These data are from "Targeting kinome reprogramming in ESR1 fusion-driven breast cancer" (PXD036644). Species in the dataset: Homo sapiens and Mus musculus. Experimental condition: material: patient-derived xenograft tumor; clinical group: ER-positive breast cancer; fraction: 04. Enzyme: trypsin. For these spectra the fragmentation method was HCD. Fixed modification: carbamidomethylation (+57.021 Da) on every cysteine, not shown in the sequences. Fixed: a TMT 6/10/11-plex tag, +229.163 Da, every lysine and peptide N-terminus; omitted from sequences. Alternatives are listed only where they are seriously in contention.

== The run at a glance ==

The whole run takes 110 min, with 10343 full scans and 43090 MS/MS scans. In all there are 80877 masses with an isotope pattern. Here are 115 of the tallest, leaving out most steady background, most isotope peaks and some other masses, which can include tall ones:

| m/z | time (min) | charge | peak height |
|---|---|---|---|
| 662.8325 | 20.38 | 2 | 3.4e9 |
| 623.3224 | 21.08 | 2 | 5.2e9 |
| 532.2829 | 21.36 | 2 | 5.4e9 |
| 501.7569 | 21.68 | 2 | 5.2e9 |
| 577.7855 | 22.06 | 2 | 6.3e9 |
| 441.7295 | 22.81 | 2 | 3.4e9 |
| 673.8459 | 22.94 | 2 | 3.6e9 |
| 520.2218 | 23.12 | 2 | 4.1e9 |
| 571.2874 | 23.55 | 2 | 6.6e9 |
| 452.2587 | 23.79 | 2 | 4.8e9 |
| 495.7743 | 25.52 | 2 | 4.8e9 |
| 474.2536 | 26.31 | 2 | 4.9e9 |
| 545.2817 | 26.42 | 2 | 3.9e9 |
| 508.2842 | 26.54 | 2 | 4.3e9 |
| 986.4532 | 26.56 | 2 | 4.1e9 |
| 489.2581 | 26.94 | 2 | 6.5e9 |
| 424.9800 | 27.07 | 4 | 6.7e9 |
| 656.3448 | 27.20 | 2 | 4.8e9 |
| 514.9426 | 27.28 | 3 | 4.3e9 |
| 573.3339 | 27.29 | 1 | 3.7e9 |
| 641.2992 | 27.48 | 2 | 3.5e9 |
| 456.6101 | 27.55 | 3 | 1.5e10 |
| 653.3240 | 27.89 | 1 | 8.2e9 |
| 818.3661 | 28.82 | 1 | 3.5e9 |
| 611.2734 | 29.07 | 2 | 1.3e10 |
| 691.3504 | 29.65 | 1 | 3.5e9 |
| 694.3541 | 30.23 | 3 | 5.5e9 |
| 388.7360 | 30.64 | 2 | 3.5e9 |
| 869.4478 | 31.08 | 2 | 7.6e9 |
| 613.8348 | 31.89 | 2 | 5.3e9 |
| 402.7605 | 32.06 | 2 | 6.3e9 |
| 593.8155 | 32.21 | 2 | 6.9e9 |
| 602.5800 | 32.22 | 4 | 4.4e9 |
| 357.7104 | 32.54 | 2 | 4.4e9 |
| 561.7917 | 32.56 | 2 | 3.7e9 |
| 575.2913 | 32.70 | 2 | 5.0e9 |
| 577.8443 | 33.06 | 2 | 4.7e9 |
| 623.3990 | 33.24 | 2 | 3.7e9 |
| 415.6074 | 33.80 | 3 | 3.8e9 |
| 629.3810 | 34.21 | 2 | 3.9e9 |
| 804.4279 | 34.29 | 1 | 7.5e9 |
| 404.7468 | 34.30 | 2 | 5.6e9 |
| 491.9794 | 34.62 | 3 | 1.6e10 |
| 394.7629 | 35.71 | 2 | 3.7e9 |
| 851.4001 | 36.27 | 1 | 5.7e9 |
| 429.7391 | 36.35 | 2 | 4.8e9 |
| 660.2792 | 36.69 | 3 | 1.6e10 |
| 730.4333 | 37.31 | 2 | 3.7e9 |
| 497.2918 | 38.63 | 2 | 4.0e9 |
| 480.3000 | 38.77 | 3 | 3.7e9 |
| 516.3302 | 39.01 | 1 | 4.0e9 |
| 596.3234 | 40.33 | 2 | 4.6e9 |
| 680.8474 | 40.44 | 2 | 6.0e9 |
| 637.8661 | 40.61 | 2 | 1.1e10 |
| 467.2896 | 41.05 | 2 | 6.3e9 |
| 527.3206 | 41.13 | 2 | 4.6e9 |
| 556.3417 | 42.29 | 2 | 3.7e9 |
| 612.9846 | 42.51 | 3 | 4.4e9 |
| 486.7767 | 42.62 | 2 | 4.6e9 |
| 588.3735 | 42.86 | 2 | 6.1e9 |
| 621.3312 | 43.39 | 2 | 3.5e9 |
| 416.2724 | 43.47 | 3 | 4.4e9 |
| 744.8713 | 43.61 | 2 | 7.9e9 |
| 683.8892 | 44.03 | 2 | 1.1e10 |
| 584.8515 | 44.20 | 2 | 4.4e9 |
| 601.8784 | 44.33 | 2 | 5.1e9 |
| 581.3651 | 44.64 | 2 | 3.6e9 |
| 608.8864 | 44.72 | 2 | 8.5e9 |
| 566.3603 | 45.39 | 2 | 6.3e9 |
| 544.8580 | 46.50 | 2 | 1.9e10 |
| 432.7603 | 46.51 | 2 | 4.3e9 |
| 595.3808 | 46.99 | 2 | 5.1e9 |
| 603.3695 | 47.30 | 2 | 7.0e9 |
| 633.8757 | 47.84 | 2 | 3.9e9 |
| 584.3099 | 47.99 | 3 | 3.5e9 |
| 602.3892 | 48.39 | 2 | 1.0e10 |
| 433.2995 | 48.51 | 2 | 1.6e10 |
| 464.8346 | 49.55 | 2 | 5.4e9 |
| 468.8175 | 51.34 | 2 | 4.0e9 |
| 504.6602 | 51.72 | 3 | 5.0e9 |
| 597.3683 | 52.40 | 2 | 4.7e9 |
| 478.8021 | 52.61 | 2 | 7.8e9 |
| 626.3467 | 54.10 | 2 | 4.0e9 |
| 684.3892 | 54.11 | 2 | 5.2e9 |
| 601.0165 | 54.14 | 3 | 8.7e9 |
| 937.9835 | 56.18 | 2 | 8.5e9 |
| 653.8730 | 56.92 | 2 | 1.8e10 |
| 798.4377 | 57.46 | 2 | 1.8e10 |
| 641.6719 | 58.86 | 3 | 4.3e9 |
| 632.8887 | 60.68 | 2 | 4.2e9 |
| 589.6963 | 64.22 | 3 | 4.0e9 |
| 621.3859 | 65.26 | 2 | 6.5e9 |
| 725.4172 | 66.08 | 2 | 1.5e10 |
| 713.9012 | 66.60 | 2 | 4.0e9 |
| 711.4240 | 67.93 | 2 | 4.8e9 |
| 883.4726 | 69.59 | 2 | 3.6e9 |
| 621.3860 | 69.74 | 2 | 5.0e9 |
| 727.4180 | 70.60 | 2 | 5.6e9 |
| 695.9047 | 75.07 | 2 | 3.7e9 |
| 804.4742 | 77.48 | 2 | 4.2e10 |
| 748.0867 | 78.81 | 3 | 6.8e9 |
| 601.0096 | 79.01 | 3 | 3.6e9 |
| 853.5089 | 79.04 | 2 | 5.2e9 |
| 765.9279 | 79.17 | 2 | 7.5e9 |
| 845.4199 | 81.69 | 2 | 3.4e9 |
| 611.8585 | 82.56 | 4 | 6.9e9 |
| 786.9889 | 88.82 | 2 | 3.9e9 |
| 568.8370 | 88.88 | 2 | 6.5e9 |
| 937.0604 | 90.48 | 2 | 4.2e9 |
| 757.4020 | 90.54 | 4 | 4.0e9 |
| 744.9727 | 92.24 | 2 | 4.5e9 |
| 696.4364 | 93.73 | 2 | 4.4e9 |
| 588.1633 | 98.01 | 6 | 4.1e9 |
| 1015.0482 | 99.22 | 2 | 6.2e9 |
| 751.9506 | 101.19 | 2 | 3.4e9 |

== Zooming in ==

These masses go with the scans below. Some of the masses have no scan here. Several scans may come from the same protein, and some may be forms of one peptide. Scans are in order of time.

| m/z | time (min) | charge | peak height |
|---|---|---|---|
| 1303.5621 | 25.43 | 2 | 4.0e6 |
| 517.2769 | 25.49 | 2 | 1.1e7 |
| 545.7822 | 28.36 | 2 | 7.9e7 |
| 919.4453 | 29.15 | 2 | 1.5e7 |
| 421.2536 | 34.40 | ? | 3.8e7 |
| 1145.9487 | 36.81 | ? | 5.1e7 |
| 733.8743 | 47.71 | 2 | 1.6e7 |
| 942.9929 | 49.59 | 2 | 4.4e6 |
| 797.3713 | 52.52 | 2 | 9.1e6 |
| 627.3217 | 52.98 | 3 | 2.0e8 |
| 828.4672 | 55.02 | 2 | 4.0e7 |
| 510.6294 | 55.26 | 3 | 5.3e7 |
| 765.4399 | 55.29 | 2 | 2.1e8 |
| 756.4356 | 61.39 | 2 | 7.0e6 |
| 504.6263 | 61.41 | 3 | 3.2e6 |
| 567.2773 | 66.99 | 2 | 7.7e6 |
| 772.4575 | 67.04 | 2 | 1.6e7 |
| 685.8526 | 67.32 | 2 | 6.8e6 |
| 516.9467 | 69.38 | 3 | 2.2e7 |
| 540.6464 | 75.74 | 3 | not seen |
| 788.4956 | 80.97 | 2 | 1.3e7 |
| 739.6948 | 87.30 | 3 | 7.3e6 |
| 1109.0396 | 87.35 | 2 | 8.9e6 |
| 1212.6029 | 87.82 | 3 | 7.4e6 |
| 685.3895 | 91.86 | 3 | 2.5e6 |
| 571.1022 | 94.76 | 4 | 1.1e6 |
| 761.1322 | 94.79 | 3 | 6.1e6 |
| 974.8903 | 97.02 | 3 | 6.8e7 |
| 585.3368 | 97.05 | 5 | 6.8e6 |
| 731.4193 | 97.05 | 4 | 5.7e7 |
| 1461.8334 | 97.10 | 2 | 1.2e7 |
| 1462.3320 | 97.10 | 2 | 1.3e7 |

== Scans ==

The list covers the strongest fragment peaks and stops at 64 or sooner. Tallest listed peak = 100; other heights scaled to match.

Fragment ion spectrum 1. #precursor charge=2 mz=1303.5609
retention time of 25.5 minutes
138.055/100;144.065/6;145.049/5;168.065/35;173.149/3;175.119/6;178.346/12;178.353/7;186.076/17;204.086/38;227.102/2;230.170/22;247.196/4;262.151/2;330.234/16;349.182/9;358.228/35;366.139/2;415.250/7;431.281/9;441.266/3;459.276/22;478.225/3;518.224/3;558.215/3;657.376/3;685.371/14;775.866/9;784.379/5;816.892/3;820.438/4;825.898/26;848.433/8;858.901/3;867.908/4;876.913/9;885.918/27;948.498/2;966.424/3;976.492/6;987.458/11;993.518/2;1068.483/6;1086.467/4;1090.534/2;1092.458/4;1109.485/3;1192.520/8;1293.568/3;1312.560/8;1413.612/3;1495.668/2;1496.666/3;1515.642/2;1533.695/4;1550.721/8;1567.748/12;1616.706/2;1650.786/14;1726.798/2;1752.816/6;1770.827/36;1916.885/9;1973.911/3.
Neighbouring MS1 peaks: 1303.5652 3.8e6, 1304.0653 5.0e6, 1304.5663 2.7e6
Best match: QTPEYQN[+1038.3751]ESSR
Probability correct: 90%
From: Lysosomal acid phosphatase (ACP2, P11117, Homo sapiens)
Ions assigned:
* 175.119 = y1
* 262.151 = y2
* 349.182 = y3
* 478.225 = y4
* 1109.485 = y9
* 358.228 = b1
* 459.276 = b2
* 685.371 = b4
* 848.433 = b5
* 976.492 = b6
* 1090.534 = b7
* 1092.458 = y9-17
* 1192.520 = y10-18
* 441.266 = b2-18
* 330.234 = a1
* 431.281 = a2
* 657.376 = a4
* 820.438 = a5
* 948.498 = a6
* 138.055 = oxonium HexNAc fragment
* 144.065 = oxonium HexNAc fragment
* 168.065 = oxonium HexNAc-2H2O
* 186.076 = oxonium HexNAc-H2O
* 204.086 = oxonium HexNAc
* 366.139 = oxonium HexHexNAc
* 784.379 = Y0(2+)
* 885.918 = Y1(2+)
* 987.458 = Y2(2+)
* 1068.483 = Y3(2+)
* 1567.748 = Y0
* 1770.827 = Y1
* 1916.885 = Y1+Fuc
* 1973.911 = Y2
* 227.102 = PE internal
* 518.224 = PEYQ internal
* 230.170 = tag ion

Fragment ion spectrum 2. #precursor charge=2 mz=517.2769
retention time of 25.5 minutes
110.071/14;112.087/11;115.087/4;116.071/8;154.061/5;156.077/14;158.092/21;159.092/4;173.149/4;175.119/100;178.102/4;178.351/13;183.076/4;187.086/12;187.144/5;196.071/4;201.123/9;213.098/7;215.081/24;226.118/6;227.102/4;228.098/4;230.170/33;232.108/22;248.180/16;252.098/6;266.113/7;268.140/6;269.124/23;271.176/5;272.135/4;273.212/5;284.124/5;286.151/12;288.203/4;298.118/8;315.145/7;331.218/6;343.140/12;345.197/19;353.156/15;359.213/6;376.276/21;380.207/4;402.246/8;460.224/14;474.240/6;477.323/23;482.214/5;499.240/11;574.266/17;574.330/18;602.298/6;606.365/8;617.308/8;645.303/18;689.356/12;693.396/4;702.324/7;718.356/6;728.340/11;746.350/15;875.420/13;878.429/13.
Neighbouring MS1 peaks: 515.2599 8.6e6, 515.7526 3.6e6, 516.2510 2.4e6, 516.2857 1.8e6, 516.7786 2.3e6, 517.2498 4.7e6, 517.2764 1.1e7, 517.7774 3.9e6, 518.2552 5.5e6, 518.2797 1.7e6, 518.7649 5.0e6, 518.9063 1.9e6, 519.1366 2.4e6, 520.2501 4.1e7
Best match: DDNATIR
Probability correct: 98%
From: Eukaryotic translation initiation factor 3 subunit G (EIF3G, O75821, Homo sapiens)
Ions assigned:
* 175.119 = y1
* 288.203 = y2
* 574.330 = y5
* 689.356 = y6
* 345.197 = b1
* 460.224 = b2
* 574.266 = b3
* 645.303 = b4
* 746.350 = b5
* 158.092 = y1-17
* 271.176 = y2-17
* 728.340 = b5-18
* 617.308 = a4
* 718.356 = a5
* 112.087 = imm(R-17)
* 230.170 = tag ion

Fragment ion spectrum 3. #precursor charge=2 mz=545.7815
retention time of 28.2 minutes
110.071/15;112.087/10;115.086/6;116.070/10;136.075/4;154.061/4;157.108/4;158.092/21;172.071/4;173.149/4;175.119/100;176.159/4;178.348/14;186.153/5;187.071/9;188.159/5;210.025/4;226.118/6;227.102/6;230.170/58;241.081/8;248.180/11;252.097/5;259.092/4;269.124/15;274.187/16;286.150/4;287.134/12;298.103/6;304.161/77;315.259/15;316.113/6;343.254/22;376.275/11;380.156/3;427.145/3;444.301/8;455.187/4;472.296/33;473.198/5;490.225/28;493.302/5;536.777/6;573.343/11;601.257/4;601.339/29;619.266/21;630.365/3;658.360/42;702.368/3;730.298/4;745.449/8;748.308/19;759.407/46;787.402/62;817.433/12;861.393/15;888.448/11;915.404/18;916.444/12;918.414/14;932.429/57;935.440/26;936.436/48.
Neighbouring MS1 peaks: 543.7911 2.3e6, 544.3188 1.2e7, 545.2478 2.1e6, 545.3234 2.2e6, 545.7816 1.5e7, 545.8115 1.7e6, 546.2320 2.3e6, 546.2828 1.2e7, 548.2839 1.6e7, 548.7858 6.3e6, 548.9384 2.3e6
Best match: LEEGEER
Probability correct: 99%
From: Disabled homolog 2-interacting protein (DAB2IP, Q5VWQ8, Homo sapiens)
Ions assigned:
* 175.119 = y1
* 304.161 = y2
* 490.225 = y4
* 619.266 = y5
* 748.308 = y6
* 343.254 = b1
* 472.296 = b2
* 601.339 = b3
* 658.360 = b4
* 787.402 = b5
* 916.444 = b6
* 157.108 = y1-18
* 158.092 = y1-17
* 286.150 = y2-18
* 287.134 = y2-17
* 473.198 = y4-17
* 601.257 = y5-18
* 730.298 = y6-18
* 315.259 = a1
* 444.301 = a2
* 573.343 = a3
* 630.365 = a4
* 759.407 = a5
* 888.448 = a6
* 536.777 = precursor-18(2+)
* 187.071 = EG internal
* 241.081 = EE-18 internal
* 259.092 = EE internal
* 298.103 = EEG-18 internal
* 316.113 = EEG internal
* 112.087 = imm(R-17)
* 230.170 = tag ion

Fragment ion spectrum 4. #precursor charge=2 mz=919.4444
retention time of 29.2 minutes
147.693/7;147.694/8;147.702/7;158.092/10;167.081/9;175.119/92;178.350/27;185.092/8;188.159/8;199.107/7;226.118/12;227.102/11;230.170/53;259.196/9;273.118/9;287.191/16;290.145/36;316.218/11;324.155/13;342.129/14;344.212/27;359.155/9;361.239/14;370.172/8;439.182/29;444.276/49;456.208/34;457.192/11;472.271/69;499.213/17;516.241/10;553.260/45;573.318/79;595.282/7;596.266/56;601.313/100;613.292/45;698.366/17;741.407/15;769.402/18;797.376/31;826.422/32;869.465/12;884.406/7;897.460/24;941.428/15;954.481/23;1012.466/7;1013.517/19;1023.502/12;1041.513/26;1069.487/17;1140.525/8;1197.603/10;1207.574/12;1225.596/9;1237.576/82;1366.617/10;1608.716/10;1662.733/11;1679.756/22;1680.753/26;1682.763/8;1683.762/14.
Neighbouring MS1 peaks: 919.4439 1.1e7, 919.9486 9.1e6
Best match: GGQEPAGAGSPSPPEDR
Probability correct: 99%
From: Isoform 2 of Protocadherin-1 (PCDH1, Q08174-2, Homo sapiens) (or a close relative)
Ions assigned:
* 175.119 = y1
* 290.145 = y2
* 516.241 = y4
* 613.292 = y5
* 797.376 = y7
* 884.406 = y8
* 941.428 = y9
* 1012.466 = y10
* 1069.487 = y11
* 1140.525 = y12
* 1237.576 = y13
* 1366.617 = y14
* 287.191 = b1
* 344.212 = b2
* 472.271 = b3
* 601.313 = b4
* 698.366 = b5
* 769.402 = b6
* 826.422 = b7
* 897.460 = b8
* 954.481 = b9
* 1041.513 = b10
* 1225.596 = b12
* 158.092 = y1-17
* 273.118 = y2-17
* 499.213 = y4-17
* 595.282 = y5-18
* 596.266 = y5-17
* 1023.502 = b10-18
* 259.196 = a1
* 316.218 = a2
* 444.276 = a3
* 573.318 = a4
* 741.407 = a6
* 869.465 = a8
* 1013.517 = a10
* 1197.603 = a12
* 167.081 = SP-18 internal
* 185.092 = SP internal
* 199.107 = EP-28 internal
* 226.118 = PAG internal
* 227.102 = EP internal
* 324.155 = PPE internal
* 342.129 = PED internal
* 439.182 = PPED internal
* 230.170 = tag ion

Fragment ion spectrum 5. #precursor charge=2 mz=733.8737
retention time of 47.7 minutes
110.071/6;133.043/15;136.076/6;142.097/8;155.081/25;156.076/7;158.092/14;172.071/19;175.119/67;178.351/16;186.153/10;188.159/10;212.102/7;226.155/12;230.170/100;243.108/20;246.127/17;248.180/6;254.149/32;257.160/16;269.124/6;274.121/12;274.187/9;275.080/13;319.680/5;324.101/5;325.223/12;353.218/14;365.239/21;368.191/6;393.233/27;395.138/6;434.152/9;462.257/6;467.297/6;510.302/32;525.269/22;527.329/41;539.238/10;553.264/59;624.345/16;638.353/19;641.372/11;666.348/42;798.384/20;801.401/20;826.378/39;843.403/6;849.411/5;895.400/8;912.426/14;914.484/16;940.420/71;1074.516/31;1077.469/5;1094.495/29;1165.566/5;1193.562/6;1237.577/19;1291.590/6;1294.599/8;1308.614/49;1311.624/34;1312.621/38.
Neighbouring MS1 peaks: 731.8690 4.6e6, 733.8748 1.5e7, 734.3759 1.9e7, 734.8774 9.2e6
Best match: YCICNPGVVR
Probability correct: 99%
From: IQ motif and SEC7 domain-containing protein 1 (IQSEC1, Q6DN90, Homo sapiens)
Ions assigned:
* 175.119 = y1
* 274.187 = y2
* 527.329 = y5
* 641.372 = y6
* 801.401 = y7
* 914.484 = y8
* 1074.516 = y9
* 393.233 = b1
* 553.264 = b2
* 666.348 = b3
* 826.378 = b4
* 940.420 = b5
* 1094.495 = b7
* 1193.562 = b8
* 158.092 = y1-17
* 257.160 = y2-17
* 510.302 = y5-17
* 624.345 = y6-17
* 1077.469 = b7-17
* 365.239 = a1
* 525.269 = a2
* 638.353 = a3
* 798.384 = a4
* 912.426 = a5
* 1165.566 = a8
* 155.081 = PG internal
* 212.102 = NP internal
* 246.127 = CI-28 internal
* 254.149 = PGV internal
* 269.124 = NPG internal
* 274.121 = CI internal
* 275.080 = CN internal
* 353.218 = PGVV internal
* 368.191 = NPGV internal
* 434.152 = CIC internal
* 133.043 = imm(C(cam))
* 136.076 = imm(Y)
* 230.170 = tag ion

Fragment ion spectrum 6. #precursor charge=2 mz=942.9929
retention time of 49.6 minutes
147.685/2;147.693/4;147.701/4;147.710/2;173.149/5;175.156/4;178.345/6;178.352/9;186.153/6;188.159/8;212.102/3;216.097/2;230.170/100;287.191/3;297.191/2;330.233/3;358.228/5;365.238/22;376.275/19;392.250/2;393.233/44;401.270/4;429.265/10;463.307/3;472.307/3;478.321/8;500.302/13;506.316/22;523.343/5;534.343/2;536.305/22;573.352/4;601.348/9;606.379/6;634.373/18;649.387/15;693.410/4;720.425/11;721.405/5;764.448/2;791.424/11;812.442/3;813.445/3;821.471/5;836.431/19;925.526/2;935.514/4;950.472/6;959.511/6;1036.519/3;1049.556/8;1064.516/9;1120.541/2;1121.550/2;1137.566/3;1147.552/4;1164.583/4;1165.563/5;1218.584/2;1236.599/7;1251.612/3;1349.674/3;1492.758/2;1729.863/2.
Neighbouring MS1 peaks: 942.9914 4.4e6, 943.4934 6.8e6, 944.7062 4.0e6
Best match: YLQSDNNTALCK
Probability correct: 99%
From: TAF5-like RNA polymerase II p300/CBP-associated factor-associated factor 65 kDa subunit 5L (TAF5L, O75529, Homo sapiens)
Ions assigned:
* 376.275 = y1
* 536.305 = y2
* 649.387 = y3
* 720.425 = y4
* 821.471 = y5
* 935.514 = y6
* 1049.556 = y7
* 1164.583 = y8
* 1251.612 = y9
* 1492.758 = y11
* 393.233 = b1
* 506.316 = b2
* 634.373 = b3
* 721.405 = b4
* 836.431 = b5
* 950.472 = b6
* 1064.516 = b7
* 1165.563 = b8
* 1236.599 = b9
* 1349.674 = b10
* 1147.552 = b8-18
* 1218.584 = b9-18
* 365.238 = a1
* 478.321 = a2
* 606.379 = a3
* 693.410 = a4
* 1036.519 = a7
* 1137.566 = a8
* 216.097 = QS internal
* 230.170 = tag ion

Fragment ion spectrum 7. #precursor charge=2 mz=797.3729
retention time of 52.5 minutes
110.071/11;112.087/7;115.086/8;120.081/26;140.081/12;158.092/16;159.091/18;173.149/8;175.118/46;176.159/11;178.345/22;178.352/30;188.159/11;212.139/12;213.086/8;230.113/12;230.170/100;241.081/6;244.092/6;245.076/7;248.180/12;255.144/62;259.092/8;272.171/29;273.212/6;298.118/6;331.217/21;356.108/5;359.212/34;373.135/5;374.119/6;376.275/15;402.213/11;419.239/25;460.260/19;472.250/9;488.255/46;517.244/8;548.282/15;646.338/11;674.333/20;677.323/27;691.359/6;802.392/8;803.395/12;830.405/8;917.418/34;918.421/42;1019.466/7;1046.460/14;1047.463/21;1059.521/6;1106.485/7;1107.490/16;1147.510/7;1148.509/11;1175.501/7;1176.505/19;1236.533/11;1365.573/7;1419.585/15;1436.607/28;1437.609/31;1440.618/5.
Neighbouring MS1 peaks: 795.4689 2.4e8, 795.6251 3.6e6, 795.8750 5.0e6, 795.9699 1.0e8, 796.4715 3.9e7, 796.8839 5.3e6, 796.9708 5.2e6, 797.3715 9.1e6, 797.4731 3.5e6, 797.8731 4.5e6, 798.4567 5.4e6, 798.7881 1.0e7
Best match: EEWQDEEFPR
Probability correct: 99%
From: Bcl-2/adenovirus E1B 19 kDa-interacting protein 2-like protein (BNIPL, Q7Z465, Homo sapiens)
Ions assigned:
* 175.118 = y1
* 272.171 = y2
* 419.239 = y3
* 548.282 = y4
* 677.323 = y5
* 1106.485 = y8
* 359.212 = b1
* 488.255 = b2
* 674.333 = b3
* 802.392 = b4
* 917.418 = b5
* 1046.460 = b6
* 1175.501 = b7
* 158.092 = y1-17
* 255.144 = y2-17
* 402.213 = y3-17
* 331.217 = a1
* 460.260 = a2
* 646.338 = a3
* 1147.510 = a7
* 241.081 = EE-18 internal
* 244.092 = QD internal
* 245.076 = DE internal
* 259.092 = EE internal
* 356.108 = DEE-18 internal
* 373.135 = QDE internal
* 374.119 = DEE internal
* 112.087 = imm(R-17)
* 120.081 = imm(F)
* 159.091 = imm(W)
* 230.170 = tag ion

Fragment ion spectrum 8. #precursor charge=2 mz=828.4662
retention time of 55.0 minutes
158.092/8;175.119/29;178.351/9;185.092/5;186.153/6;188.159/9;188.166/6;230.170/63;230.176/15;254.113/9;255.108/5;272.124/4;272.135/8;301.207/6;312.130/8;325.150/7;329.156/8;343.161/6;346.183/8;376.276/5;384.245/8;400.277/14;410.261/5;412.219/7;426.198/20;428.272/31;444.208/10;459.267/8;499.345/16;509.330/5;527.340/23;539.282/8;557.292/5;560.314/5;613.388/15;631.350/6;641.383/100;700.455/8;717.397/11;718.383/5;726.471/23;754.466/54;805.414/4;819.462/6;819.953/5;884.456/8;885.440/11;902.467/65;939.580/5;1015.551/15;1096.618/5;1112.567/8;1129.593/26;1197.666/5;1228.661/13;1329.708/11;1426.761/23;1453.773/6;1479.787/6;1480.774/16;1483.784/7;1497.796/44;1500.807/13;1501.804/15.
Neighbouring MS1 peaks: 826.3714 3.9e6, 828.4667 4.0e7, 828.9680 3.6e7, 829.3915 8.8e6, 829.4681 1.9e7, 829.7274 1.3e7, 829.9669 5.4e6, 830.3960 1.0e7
Best match: PTVNIPSSATIGNR
Probability correct: 99%
From: Junctional adhesion molecule A (F11R, Q9Y624, Homo sapiens)
Ions assigned:
* 175.119 = y1
* 346.183 = y3
* 459.267 = y4
* 560.314 = y5
* 631.350 = y6
* 718.383 = y7
* 805.414 = y8
* 902.467 = y9
* 1015.551 = y10
* 1129.593 = y11
* 1228.661 = y12
* 1329.708 = y13
* 428.272 = b2
* 527.340 = b3
* 641.383 = b4
* 754.466 = b5
* 1096.618 = b9
* 1197.666 = b10
* 158.092 = y1-17
* 272.135 = y2-17
* 329.156 = y3-17
* 884.456 = y9-18
* 885.440 = y9-17
* 1112.567 = y11-17
* 410.261 = b2-18
* 509.330 = b3-18
* 400.277 = a2
* 499.345 = a3
* 613.388 = a4
* 726.471 = a5
* 819.462 = precursor-18(2+)
* 819.953 = precursor-17(2+)
* 185.092 = PS internal
* 254.113 = PSS-18 internal
* 272.124 = PSS internal
* 343.161 = PSSA internal
* 412.219 = NIPS internal
* 444.208 = PSSAT internal
* 557.292 = PSSATI internal
* 230.170 = tag ion

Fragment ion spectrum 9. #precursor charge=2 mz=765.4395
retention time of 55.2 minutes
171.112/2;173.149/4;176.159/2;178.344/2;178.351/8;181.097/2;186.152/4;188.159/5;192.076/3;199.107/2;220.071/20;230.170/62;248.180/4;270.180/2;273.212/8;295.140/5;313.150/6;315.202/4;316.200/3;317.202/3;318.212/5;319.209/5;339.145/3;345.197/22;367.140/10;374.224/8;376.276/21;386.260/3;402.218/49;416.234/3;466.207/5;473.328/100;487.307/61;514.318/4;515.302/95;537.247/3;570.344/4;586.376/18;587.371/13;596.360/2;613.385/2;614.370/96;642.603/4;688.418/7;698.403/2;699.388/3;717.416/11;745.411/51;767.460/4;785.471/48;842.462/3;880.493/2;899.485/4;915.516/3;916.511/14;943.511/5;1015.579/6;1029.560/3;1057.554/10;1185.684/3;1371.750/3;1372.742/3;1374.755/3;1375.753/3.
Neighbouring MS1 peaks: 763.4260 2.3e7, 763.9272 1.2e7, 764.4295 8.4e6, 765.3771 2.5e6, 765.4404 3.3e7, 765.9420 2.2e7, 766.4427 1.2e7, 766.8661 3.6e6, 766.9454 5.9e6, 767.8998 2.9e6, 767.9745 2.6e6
Best match: DGIVMPTNPK
Probability correct: 99%
From: Junctional adhesion molecule A (F11R, Q9Y624, Homo sapiens)
Ions assigned:
* 376.276 = y1
* 473.328 = y2
* 587.371 = y3
* 688.418 = y4
* 785.471 = y5
* 916.511 = y6
* 1015.579 = y7
* 1185.684 = y9
* 345.197 = b1
* 402.218 = b2
* 515.302 = b3
* 614.370 = b4
* 745.411 = b5
* 842.462 = b6
* 943.511 = b7
* 1057.554 = b8
* 570.344 = y3-17
* 767.460 = y5-18
* 899.485 = y6-17
* 596.360 = b4-18
* 317.202 = a1
* 374.224 = a2
* 487.307 = a3
* 586.376 = a4
* 717.416 = a5
* 915.516 = a7
* 1029.560 = a8
* 171.112 = GI internal
* 181.097 = PT-18 internal
* 199.107 = PT internal
* 270.180 = GIV internal
* 295.140 = PTN-18 internal
* 313.150 = PTN internal
* 230.170 = tag ion

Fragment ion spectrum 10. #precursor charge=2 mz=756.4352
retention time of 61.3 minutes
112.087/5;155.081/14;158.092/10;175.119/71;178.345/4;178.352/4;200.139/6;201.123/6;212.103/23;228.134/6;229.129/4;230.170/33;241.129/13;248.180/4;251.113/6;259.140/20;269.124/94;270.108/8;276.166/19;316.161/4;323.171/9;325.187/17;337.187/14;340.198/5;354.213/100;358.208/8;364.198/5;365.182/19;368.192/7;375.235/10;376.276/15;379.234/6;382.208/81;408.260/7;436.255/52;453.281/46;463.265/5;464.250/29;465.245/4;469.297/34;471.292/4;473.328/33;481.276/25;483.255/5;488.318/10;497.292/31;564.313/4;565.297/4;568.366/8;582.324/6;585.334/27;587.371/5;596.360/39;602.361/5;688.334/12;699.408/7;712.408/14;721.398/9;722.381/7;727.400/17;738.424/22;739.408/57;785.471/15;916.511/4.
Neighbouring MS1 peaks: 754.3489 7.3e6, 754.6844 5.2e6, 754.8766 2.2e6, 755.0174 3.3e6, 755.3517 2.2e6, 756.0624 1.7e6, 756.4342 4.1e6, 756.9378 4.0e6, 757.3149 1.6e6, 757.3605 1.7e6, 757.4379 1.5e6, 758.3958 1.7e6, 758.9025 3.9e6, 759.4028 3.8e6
Against scan 9, the neutral mass is about 18.01 Da lighter. The peaks in common include scan 9's y1, y2, y3, y5 and y6. Moved by the same mass: that scan's b3 to 497.292, b4 to 596.360, b5 to 727.400.
Best match: D[-18.0106]GIVMPTNPK
Probability correct: 85%
From: Junctional adhesion molecule A (F11R, Q9Y624, Homo sapiens)
Ions assigned:
* 376.276 = y1
* 473.328 = y2
* 587.371 = y3
* 785.471 = y5
* 916.511 = y6
* 497.292 = b3
* 596.360 = b4
* 727.400 = b5
* 469.297 = a3
* 568.366 = a4
* 699.408 = a5
* 230.170 = tag ion

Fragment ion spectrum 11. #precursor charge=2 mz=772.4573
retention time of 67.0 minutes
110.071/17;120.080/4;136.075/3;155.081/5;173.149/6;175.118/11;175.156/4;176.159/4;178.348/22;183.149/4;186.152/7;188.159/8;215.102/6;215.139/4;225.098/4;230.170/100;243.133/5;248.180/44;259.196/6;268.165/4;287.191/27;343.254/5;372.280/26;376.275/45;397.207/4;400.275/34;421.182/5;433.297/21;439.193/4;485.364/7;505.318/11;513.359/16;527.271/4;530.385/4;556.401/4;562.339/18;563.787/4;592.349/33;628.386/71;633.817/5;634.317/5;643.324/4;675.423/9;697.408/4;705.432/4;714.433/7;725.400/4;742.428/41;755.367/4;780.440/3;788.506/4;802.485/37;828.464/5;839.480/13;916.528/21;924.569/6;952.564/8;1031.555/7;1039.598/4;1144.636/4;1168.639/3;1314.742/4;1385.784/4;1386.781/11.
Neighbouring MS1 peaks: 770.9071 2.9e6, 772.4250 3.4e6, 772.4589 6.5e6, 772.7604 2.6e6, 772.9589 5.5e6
Best match: GLLDNPISEK
Probability correct: 99%
From: Outer kinetochore KNL1 complex subunit KNL1 (KNL1, Q8NG31, Homo sapiens)
Ions assigned:
* 376.275 = y1
* 505.318 = y2
* 592.349 = y3
* 705.432 = y4
* 802.485 = y5
* 916.528 = y6
* 1031.555 = y7
* 1144.636 = y8
* 287.191 = b1
* 400.275 = b2
* 513.359 = b3
* 628.386 = b4
* 742.428 = b5
* 839.480 = b6
* 952.564 = b7
* 1039.598 = b8
* 1168.639 = b9
* 725.400 = b5-17
* 259.196 = a1
* 372.280 = a2
* 485.364 = a3
* 714.433 = a5
* 924.569 = a7
* 230.170 = tag ion

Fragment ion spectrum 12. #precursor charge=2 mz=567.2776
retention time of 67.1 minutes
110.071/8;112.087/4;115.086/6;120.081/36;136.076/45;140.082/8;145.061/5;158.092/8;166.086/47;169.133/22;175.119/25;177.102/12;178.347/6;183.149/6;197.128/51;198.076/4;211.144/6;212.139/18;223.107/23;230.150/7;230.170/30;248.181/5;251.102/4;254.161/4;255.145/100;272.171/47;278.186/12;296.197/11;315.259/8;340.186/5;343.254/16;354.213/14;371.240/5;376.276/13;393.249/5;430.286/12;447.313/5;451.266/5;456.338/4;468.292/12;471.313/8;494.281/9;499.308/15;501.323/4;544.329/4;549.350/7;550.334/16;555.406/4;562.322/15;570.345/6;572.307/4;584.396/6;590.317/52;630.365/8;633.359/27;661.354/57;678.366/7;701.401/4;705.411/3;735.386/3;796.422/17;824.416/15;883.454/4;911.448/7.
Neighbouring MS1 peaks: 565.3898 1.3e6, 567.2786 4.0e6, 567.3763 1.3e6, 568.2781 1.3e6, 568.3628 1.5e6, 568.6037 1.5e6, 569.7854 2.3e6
Best match: LSCAYSGF
Probability correct: 99%
From: Junctional adhesion molecule A (F11R, Q9Y624, Homo sapiens)
Ions assigned:
* 166.086 = y1
* 223.107 = y2
* 343.254 = b1
* 430.286 = b2
* 590.317 = b3
* 661.354 = b4
* 824.416 = b5
* 911.448 = b6
* 572.307 = b3-18
* 315.259 = a1
* 562.322 = a3
* 633.359 = a4
* 796.422 = a5
* 883.454 = a6
* 120.081 = imm(F)
* 136.076 = imm(Y)
* 230.170 = tag ion

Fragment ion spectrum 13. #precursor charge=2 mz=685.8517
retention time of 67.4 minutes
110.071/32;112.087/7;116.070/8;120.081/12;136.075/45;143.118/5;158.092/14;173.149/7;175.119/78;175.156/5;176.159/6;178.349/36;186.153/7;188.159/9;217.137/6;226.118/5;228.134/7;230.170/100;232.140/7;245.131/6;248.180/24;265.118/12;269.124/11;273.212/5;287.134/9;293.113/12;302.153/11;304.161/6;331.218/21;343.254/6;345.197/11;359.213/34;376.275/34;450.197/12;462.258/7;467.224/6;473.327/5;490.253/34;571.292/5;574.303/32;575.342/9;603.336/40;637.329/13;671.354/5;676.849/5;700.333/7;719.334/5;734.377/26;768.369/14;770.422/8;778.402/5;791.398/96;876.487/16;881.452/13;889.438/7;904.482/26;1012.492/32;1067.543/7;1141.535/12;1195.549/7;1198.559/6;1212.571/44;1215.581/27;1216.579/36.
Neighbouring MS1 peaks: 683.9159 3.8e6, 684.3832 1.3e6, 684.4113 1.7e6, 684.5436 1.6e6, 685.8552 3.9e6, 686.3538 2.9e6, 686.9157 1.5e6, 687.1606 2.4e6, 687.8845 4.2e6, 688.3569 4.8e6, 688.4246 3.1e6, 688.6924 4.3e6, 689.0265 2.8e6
Best match: EMLMGIYER
Probability correct: 99%
From: IQ motif and SEC7 domain-containing protein 1 (IQSEC1, Q6DN90, Homo sapiens)
Ions assigned:
* 175.119 = y1
* 304.161 = y2
* 467.224 = y3
* 637.329 = y5
* 768.369 = y6
* 881.452 = y7
* 1012.492 = y8
* 359.213 = b1
* 490.253 = b2
* 603.336 = b3
* 734.377 = b4
* 791.398 = b5
* 904.482 = b6
* 1067.543 = b7
* 158.092 = y1-17
* 287.134 = y2-17
* 450.197 = y3-17
* 331.218 = a1
* 462.258 = a2
* 575.342 = a3
* 876.487 = a6
* 676.849 = precursor-18(2+)
* 217.137 = ML-28 internal
* 245.131 = ML internal
* 265.118 = YE-28 internal
* 293.113 = YE internal
* 302.153 = LMG internal
* 112.087 = imm(R-17)
* 136.075 = imm(Y)
* 230.170 = tag ion

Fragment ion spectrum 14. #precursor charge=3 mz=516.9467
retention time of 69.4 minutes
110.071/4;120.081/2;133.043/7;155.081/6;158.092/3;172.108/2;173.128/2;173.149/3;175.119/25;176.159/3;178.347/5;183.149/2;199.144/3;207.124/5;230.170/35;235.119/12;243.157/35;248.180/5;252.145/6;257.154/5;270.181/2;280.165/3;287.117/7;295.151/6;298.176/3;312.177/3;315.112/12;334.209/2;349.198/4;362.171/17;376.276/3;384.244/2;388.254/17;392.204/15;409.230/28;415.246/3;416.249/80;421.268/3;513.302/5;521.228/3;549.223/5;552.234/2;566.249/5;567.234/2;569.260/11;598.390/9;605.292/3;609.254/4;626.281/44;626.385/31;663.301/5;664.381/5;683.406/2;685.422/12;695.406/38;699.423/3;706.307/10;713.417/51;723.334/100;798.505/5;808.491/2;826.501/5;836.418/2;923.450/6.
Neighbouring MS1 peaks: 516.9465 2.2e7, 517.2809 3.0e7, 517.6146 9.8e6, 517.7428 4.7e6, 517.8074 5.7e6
Best match: WPLSLPGCPHR
Probability correct: 99%
From: Lysosomal acid phosphatase (ACP2, P11117, Homo sapiens)
Ions assigned:
* 175.119 = y1
* 312.177 = y2
* 409.230 = y3
* 569.260 = y4
* 626.281 = y5
* 723.334 = y6
* 362.171 = y6(2+)
* 836.418 = y7
* 923.450 = y8
* 416.249 = b1
* 513.302 = b2
* 626.385 = b3
* 713.417 = b4
* 826.501 = b5
* 158.092 = y1-17
* 295.151 = y2-17
* 392.204 = y3-17
* 552.234 = y4-17
* 609.254 = y5-17
* 706.307 = y6-17
* 695.406 = b4-18
* 808.491 = b5-18
* 388.254 = a1
* 598.390 = a3
* 685.422 = a4
* 798.505 = a5
* 155.081 = PG internal
* 207.124 = PH-28 internal
* 235.119 = PH internal
* 280.165 = PLS-18 internal
* 298.176 = PLS internal
* 315.112 = PGC internal
* 549.223 = PGCPH internal
* 110.071 = imm(H)
* 133.043 = imm(C(cam))
* 230.170 = tag ion

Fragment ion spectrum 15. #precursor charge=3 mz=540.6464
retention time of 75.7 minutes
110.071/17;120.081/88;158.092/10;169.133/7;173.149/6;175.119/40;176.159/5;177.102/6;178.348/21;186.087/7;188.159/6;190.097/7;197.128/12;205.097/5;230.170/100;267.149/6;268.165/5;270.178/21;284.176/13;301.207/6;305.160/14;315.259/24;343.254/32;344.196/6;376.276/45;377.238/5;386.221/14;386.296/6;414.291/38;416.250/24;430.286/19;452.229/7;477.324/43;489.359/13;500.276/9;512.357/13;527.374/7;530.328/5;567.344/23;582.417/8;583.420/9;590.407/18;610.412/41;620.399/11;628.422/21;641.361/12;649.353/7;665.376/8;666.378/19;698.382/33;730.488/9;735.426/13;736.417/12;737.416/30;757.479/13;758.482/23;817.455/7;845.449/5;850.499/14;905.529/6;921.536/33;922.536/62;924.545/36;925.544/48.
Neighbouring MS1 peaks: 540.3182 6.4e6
Best match: WPQGFGQLTK
Probability correct: 99%
From: Lysosomal acid phosphatase (ACP2, P11117, Homo sapiens)
Ions assigned:
* 376.276 = y1
* 477.324 = y2
* 590.407 = y3
* 416.250 = b1
* 641.361 = b3
* 698.382 = b4
* 845.449 = b5
* 757.479 = y5-18
* 905.529 = y6-17
* 817.455 = a5
* 120.081 = imm(F)
* 230.170 = tag ion

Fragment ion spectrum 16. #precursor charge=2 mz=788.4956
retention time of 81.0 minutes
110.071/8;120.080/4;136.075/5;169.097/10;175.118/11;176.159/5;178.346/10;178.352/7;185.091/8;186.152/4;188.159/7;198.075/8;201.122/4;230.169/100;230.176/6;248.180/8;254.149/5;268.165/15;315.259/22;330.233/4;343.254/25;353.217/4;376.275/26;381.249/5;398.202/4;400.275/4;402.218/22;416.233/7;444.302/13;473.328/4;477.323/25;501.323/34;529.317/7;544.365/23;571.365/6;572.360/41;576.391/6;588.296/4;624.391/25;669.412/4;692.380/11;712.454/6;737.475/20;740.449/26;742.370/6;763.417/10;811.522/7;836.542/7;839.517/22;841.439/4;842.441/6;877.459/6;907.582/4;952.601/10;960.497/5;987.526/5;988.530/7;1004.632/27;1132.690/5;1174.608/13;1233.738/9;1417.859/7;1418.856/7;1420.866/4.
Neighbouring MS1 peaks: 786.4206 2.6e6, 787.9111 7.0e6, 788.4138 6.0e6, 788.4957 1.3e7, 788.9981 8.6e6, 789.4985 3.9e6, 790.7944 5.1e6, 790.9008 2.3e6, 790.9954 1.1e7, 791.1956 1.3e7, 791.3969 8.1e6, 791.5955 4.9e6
Best match: ITGAPAVIFTK
Probability correct: 99%
From: Intermembrane lipid transfer protein VPS13B (VPS13B, Q7Z7G8, Homo sapiens)
Ions assigned:
* 376.275 = y1
* 477.323 = y2
* 624.391 = y3
* 737.475 = y4
* 836.542 = y5
* 907.582 = y6
* 1004.632 = y7
* 1132.690 = y9
* 1233.738 = y10
* 343.254 = b1
* 444.302 = b2
* 501.323 = b3
* 572.360 = b4
* 669.412 = b5
* 740.449 = b6
* 839.517 = b7
* 952.601 = b8
* 315.259 = a1
* 473.328 = a3
* 544.365 = a4
* 712.454 = a6
* 811.522 = a7
* 169.097 = AP internal
* 268.165 = PAV internal
* 381.249 = PAVI internal
* 120.080 = imm(F)
* 230.169 = tag ion

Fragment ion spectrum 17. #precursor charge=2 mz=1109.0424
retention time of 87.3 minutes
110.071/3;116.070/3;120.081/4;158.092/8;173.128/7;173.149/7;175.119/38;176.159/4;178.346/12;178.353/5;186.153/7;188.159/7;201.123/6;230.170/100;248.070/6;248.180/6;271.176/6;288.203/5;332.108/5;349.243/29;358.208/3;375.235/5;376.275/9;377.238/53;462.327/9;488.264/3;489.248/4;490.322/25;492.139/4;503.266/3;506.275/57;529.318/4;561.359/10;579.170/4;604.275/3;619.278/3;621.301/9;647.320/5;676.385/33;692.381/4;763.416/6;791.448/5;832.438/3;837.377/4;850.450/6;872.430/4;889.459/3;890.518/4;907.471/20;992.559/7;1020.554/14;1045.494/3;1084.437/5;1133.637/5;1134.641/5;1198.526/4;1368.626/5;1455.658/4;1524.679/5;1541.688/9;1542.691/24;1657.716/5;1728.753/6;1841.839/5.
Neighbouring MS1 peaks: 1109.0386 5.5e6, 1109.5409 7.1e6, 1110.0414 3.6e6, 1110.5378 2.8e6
Best match: FLADSSGLLSCSEDMSIR
Probability correct: 99%
From: TAF5-like RNA polymerase II p300/CBP-associated factor-associated factor 65 kDa subunit 5L (TAF5L, O75529, Homo sapiens)
Ions assigned:
* 175.119 = y1
* 288.203 = y2
* 375.235 = y3
* 506.275 = y4
* 621.301 = y5
* 837.377 = y7
* 1084.437 = y9
* 1541.688 = y14
* 377.238 = b1
* 490.322 = b2
* 561.359 = b3
* 676.385 = b4
* 763.416 = b5
* 850.450 = b6
* 907.471 = b7
* 1020.554 = b8
* 1133.637 = b9
* 158.092 = y1-17
* 271.176 = y2-17
* 358.208 = y3-17
* 488.264 = y4-18
* 489.248 = y4-17
* 604.275 = y5-17
* 832.438 = b6-18
* 889.459 = b7-18
* 349.243 = a1
* 462.327 = a2
* 992.559 = a8
* 173.128 = LS-28 internal
* 201.123 = LS internal
* 248.070 = SC internal
* 332.108 = SED internal
* 492.139 = CSED internal
* 120.081 = imm(F)
* 230.170 = tag ion
* 1134.641 = b9 iso1

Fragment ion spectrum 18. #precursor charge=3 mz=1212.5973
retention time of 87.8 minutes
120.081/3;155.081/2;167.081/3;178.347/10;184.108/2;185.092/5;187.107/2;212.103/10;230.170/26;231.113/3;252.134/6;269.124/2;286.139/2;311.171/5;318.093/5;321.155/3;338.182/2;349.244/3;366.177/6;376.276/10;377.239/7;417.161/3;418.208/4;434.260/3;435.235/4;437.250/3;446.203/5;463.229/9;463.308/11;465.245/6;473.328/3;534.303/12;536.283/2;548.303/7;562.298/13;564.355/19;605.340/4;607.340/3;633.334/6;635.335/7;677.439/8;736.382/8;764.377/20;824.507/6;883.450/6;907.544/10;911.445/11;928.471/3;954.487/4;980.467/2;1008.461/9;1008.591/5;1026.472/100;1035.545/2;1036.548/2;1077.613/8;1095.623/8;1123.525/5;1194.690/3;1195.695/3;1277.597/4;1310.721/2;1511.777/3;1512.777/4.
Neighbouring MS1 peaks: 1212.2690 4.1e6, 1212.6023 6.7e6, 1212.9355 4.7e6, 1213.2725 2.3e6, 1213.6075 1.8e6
Best match: FGNSEFDPPGPNVATTTVSDDVSM[+15.9949]TFITSK
Probability correct: 90%
From: Eukaryotic translation initiation factor 3 subunit G (EIF3G, O75821, Homo sapiens)
Ions assigned:
* 376.276 = y1
* 463.308 = y2
* 564.355 = y3
* 677.439 = y4
* 824.507 = y5
* 377.239 = b1
* 434.260 = b2
* 548.303 = b3
* 635.335 = b4
* 764.377 = b5
* 911.445 = b6
* 1026.472 = b7
* 1123.525 = b8
* 1277.597 = b10
* 907.544 = y6-18
* 1008.591 = y7-64
* 1095.623 = y8-64
* 1194.690 = y9-64
* 1511.777 = y12-64
* 1008.461 = b7-18
* 349.244 = a1
* 607.340 = a4
* 736.382 = a5
* 883.450 = a6
* 155.081 = PG internal
* 184.108 = PN-28 internal
* 187.107 = VS internal
* 212.103 = PN internal
* 252.134 = PPG internal
* 269.124 = GPN internal
* 311.171 = PNV internal
* 318.093 = SDD internal
* 366.177 = PGPN internal
* 417.161 = VSDD internal
* 463.229 = PPGPN internal
* 465.245 = PGPNV internal
* 536.283 = PGPNVA internal
* 562.298 = PPGPNV internal
* 120.081 = imm(F)
* 230.170 = tag ion
* 1195.695 = y9-64 iso1
* 1512.777 = y12-64 iso1

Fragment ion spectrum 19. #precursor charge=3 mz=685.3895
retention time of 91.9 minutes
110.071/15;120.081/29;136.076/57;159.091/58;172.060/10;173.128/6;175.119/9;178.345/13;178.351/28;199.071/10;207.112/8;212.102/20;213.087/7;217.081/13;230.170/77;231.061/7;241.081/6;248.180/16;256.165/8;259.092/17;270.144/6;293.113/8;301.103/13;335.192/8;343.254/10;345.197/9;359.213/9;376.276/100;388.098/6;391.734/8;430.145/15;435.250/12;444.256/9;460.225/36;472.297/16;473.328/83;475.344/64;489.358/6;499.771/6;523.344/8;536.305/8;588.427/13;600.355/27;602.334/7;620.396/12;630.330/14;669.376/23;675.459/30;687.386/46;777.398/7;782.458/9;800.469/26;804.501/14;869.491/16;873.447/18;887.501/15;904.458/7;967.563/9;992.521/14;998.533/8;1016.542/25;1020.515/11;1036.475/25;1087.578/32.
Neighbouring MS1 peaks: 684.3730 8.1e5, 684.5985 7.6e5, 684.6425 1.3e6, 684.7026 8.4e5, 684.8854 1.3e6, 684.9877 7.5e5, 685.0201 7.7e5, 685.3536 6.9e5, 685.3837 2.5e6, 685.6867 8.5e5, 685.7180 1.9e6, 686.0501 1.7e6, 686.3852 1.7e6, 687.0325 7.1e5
Best match: ELQSISEAYESLVK
Probability correct: 90%
From: Angiomotin-like protein 1 (Amotl1, Q9D4H4, Mus musculus)
Ions assigned:
* 376.276 = y1
* 475.344 = y2
* 588.427 = y3
* 675.459 = y4
* 804.501 = y5
* 967.563 = y6
* 359.213 = b1
* 472.297 = b2
* 600.355 = b3
* 687.386 = b4
* 800.469 = b5
* 887.501 = b6
* 1016.542 = b7
* 1087.578 = b8
* 669.376 = b4-18
* 782.458 = b5-18
* 869.491 = b6-18
* 998.533 = b7-18
* 199.071 = SE-18 internal
* 217.081 = SE internal
* 293.113 = YE internal
* 136.076 = imm(Y)
* 230.170 = tag ion

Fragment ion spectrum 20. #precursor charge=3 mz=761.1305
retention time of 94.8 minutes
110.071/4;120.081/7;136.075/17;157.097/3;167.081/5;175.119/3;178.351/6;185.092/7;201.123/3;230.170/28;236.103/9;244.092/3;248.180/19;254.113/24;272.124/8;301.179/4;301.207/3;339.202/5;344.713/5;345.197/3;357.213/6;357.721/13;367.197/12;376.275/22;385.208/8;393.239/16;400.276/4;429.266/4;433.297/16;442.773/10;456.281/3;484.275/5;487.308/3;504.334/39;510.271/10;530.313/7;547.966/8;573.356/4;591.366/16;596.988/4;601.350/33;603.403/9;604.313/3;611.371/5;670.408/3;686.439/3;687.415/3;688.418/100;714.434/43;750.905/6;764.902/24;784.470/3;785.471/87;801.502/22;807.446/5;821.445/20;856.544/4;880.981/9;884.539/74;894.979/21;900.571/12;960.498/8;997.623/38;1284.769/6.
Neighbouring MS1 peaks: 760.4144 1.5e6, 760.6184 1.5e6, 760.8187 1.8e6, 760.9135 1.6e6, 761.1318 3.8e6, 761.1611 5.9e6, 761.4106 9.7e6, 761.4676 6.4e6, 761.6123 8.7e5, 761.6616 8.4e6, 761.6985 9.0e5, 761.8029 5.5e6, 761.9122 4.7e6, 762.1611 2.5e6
Best match: AQTALAVIPSSIVLPSQK
Probability correct: 99%
From: RING finger protein 37 (UBOX5, O94941, Homo sapiens)
Ions assigned:
* 376.275 = y1
* 504.334 = y2
* 591.366 = y3
* 688.418 = y4
* 344.713 = y4(2+)
* 801.502 = y5
* 900.571 = y6
* 1284.769 = y10
* 301.207 = b1
* 429.266 = b2
* 530.313 = b3
* 601.350 = b4
* 714.434 = b5
* 785.471 = b6
* 884.539 = b7
* 997.623 = b8
* 487.308 = y2-17
* 573.356 = y3-18
* 670.408 = y4-18
* 686.439 = a5
* 856.544 = a7
* 157.097 = PS-28 internal
* 167.081 = PS-18 internal
* 185.092 = PS internal
* 201.123 = SI internal
* 254.113 = PSS-18 internal
* 272.124 = PSS internal
* 357.213 = TALA internal
* 385.208 = IPSS internal
* 484.275 = PSSIV internal
* 230.170 = tag ion

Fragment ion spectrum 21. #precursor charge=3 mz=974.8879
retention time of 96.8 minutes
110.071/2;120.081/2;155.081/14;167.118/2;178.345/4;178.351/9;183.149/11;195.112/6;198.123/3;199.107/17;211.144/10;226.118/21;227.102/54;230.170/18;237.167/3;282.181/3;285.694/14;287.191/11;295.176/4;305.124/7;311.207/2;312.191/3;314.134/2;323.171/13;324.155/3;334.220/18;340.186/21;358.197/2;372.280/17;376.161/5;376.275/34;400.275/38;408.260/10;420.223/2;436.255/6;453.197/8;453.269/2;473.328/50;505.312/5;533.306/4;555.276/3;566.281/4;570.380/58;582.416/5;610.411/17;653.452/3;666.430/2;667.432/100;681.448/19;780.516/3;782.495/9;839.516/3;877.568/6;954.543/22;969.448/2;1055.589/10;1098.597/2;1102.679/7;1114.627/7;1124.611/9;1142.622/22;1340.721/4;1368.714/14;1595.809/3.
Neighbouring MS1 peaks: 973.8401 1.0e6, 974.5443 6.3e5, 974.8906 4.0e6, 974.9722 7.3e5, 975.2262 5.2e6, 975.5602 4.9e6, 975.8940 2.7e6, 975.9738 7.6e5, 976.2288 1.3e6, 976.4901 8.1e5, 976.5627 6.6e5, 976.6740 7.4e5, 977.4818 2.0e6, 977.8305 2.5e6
Best match: GIPLATGDTSPEPELLPGAPLPPPK
Probability correct: 99%
From: Eukaryotic translation initiation factor 3 subunit G (EIF3G, O75821, Homo sapiens)
Ions assigned:
* 376.275 = y1
* 473.328 = y2
* 237.167 = y2(2+)
* 570.380 = y3
* 285.694 = y3(2+)
* 667.432 = y4
* 334.220 = y4(2+)
* 780.516 = y5
* 877.568 = y6
* 1102.679 = y9
* 287.191 = b1
* 400.275 = b2
* 610.411 = b4
* 681.448 = b5
* 782.495 = b6
* 839.516 = b7
* 954.543 = b8
* 1055.589 = b9
* 1142.622 = b10
* 1368.714 = b12
* 1124.611 = b10-18
* 372.280 = a2
* 582.416 = a4
* 653.452 = a5
* 1114.627 = a10
* 1340.721 = a12
* 155.081 = PG internal
* 167.118 = PP-28 internal
* 183.149 = IP-28 internal
* 195.112 = PP internal
* 199.107 = PE-28 internal
* 211.144 = IP internal
* 226.118 = PGA internal
* 227.102 = PE internal
* 282.181 = PLA internal
* 314.134 = SPE internal
* 323.171 = PGAP internal
* 324.155 = PEP internal
* 340.186 = PEL internal
* 436.255 = PGAPL internal
* 453.197 = PEPE internal
* 453.269 = PELL internal
* 533.306 = PGAPLP internal
* 555.276 = PLATGD internal
* 566.281 = PEPEL internal
* 230.170 = tag ion

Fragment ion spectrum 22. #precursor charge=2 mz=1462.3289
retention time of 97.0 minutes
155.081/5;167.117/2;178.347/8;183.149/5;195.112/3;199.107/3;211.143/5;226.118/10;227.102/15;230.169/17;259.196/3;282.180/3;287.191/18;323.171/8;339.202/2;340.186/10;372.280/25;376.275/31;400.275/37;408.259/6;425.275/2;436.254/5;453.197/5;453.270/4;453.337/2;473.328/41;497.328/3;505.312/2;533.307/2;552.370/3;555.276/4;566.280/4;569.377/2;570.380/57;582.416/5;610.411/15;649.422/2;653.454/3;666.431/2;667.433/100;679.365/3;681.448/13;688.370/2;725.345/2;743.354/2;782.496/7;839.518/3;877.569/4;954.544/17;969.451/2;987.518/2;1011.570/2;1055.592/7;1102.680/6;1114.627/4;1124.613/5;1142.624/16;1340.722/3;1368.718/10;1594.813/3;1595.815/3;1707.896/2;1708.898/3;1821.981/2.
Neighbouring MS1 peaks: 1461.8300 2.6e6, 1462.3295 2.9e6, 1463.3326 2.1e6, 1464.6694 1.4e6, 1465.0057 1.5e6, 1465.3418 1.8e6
Best match: GIPLATGDTSPEPELLPGAPLPPPK as its M+1 isotope
Probability correct: 99%
From: Eukaryotic translation initiation factor 3 subunit G (EIF3G, O75821, Homo sapiens)
Ions assigned:
* 376.275 = y1
* 473.328 = y2
* 570.380 = y3
* 667.433 = y4
* 877.569 = y6
* 1102.680 = y9
* 287.191 = b1
* 400.275 = b2
* 497.328 = b3
* 610.411 = b4
* 681.448 = b5
* 782.496 = b6
* 839.518 = b7
* 954.544 = b8
* 1055.592 = b9
* 1142.624 = b10
* 1368.718 = b12
* 1594.813 = b14
* 1707.896 = b15
* 552.370 = y3-18
* 649.422 = y4-18
* 1124.613 = b10-18
* 259.196 = a1
* 372.280 = a2
* 582.416 = a4
* 653.454 = a5
* 1114.627 = a10
* 1340.722 = a12
* 155.081 = PG internal
* 167.117 = PP-28 internal
* 183.149 = IP-28 internal
* 195.112 = PP internal
* 199.107 = PE-28 internal
* 211.143 = IP internal
* 226.118 = PGA internal
* 227.102 = PE internal
* 282.180 = PLA internal
* 323.171 = PGAP internal
* 339.202 = LPGA internal
* 340.186 = PEL internal
* 436.254 = PGAPL internal
* 453.197 = PEPE internal
* 453.270 = PELL internal
* 533.307 = PGAPLP internal
* 555.276 = PLATGD internal
* 566.280 = PEPEL internal
* 679.365 = PEPELL internal
* 230.169 = tag ion
* 1595.815 = b14 iso1
* 1708.898 = b15 iso1

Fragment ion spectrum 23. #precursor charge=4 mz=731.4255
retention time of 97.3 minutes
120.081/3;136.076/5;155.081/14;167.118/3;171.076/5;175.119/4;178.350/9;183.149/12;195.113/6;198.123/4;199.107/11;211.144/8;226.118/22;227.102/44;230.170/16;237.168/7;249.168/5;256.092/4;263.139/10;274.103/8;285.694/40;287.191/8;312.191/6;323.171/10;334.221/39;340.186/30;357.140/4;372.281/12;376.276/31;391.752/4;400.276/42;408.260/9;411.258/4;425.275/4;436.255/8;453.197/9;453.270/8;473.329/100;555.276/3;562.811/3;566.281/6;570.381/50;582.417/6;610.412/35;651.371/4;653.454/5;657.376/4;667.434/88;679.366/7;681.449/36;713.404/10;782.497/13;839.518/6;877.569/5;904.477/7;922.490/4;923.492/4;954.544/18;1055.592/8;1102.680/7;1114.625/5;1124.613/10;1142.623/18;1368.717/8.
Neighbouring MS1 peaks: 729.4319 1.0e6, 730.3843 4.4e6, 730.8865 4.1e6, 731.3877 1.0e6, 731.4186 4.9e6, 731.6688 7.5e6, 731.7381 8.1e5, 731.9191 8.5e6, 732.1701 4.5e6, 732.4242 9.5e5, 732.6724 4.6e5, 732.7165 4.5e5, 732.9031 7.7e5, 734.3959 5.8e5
Same neutral mass as scan 21, at another charge and at about the same time. The peaks in common include that scan's y2, y2(2+), y3, y3(2+), y4, y4(2+), y6 and y9.
Best match: GIPLATGDTSPEPELLPGAPLPPPK
Probability correct: 90%
From: Eukaryotic translation initiation factor 3 subunit G (EIF3G, O75821, Homo sapiens)
Ions assigned:
* 376.276 = y1
* 473.329 = y2
* 237.168 = y2(2+)
* 570.381 = y3
* 285.694 = y3(2+)
* 667.434 = y4
* 334.221 = y4(2+)
* 877.569 = y6
* 1102.680 = y9
* 287.191 = b1
* 400.276 = b2
* 610.412 = b4
* 681.449 = b5
* 782.497 = b6
* 839.518 = b7
* 954.544 = b8
* 1055.592 = b9
* 1142.623 = b10
* 1368.717 = b12
* 1124.613 = b10-18
* 372.281 = a2
* 582.417 = a4
* 653.454 = a5
* 1114.625 = a10
* 155.081 = PG internal
* 167.118 = PP-28 internal
* 183.149 = IP-28 internal
* 195.113 = PP internal
* 199.107 = PE-28 internal
* 211.144 = IP internal
* 226.118 = PGA internal
* 227.102 = PE internal
* 256.092 = TGD-18 internal
* 274.103 = TGD internal
* 323.171 = PGAP internal
* 340.186 = PEL internal
* 436.255 = PGAPL internal
* 453.197 = PEPE internal
* 453.270 = PELL internal
* 555.276 = PLATGD internal
* 566.281 = PEPEL internal
* 679.366 = PEPELL internal
* 230.170 = tag ion

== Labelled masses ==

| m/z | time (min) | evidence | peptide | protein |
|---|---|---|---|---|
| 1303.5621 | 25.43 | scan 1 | QTPEYQN[+1038.3751]ESSR | ACP2 |
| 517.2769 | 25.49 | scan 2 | DDNATIR | EIF3G |
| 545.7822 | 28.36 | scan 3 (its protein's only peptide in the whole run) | LEEGEER | DAB2IP (rests on one peptide) |
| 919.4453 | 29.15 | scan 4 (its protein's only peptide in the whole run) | GGQEPAGAGSPSPPEDR | PCDH1 (or a close relative) (rests on one peptide) |
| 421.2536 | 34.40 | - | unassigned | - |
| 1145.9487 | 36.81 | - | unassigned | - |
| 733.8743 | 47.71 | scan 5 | YCICNPGVVR | IQSEC1 |
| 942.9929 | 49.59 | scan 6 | YLQSDNNTALCK | TAF5L |
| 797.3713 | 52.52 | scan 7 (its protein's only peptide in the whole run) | EEWQDEEFPR | BNIPL (rests on one peptide) |
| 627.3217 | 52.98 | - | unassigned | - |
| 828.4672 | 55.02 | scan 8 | PTVNIPSSATIGNR | F11R |
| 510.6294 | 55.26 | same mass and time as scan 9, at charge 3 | DGIVMPTNPK | F11R |
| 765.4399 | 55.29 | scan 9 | DGIVMPTNPK | F11R |
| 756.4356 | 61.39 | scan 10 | D[-18.0106]GIVMPTNPK | F11R |
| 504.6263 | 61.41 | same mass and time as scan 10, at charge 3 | D[-18.0106]GIVMPTNPK | F11R |
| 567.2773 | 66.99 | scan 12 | LSCAYSGF | F11R |
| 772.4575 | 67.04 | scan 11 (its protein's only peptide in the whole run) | GLLDNPISEK | KNL1 (rests on one peptide) |
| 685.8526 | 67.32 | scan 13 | EMLMGIYER | IQSEC1 |
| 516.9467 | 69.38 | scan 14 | WPLSLPGCPHR | ACP2 |
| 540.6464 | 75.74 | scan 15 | WPQGFGQLTK | ACP2 |
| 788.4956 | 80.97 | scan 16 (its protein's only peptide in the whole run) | ITGAPAVIFTK | VPS13B (rests on one peptide) |
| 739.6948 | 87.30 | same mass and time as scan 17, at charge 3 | FLADSSGLLSCSEDMSIR | TAF5L |
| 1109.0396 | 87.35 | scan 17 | FLADSSGLLSCSEDMSIR | TAF5L |
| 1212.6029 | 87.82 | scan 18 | FGNSEFDPPGPNVATTTVSDDVSM[+15.9949]TFITSK | EIF3G |
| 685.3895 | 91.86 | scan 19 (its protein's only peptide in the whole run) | ELQSISEAYESLVK | Amotl1 (rests on one peptide) |
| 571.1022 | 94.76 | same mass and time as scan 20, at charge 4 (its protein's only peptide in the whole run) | AQTALAVIPSSIVLPSQK | UBOX5 (rests on one peptide) |
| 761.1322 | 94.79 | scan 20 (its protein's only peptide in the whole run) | AQTALAVIPSSIVLPSQK | UBOX5 (rests on one peptide) |
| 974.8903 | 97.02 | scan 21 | GIPLATGDTSPEPELLPGAPLPPPK | EIF3G |
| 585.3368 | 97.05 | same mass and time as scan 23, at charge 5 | GIPLATGDTSPEPELLPGAPLPPPK | EIF3G |
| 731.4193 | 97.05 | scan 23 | GIPLATGDTSPEPELLPGAPLPPPK | EIF3G |
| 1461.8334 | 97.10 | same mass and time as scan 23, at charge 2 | GIPLATGDTSPEPELLPGAPLPPPK | EIF3G |
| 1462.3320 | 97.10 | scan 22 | GIPLATGDTSPEPELLPGAPLPPPK as its M+1 isotope | EIF3G |

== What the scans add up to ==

- Scans 1, 14 and 15: 3 peptides of Lysosomal acid phosphatase (ACP2, P11117, Homo sapiens). These scans cover residues 61-70, 171-181 and 338-348 of its 423 residues.
- Scans 2, 18, 21, 22 and 23: 3 peptides of Eukaryotic translation initiation factor 3 subunit G (EIF3G, O75821, Homo sapiens). These scans cover residues 33-57, 105-134 and 236-242 of its 320 residues.
- Scans 5 and 13: 2 peptides of IQ motif and SEC7 domain-containing protein 1 (IQSEC1, Q6DN90, Homo sapiens). These scans cover residues 635-644 and 698-706 of its 963 residues.
- Scans 6 and 17: 2 peptides of TAF5-like RNA polymerase II p300/CBP-associated factor-associated factor 65 kDa subunit 5L (TAF5L, O75529, Homo sapiens). These scans cover residues 178-189 and 350-367 of its 589 residues.
- Scans 8, 9, 10 and 12: 3 peptides of Junctional adhesion molecule A (F11R, Q9Y624, Homo sapiens). These scans cover residues 48-55, 135-148 and 169-178 of its 299 residues.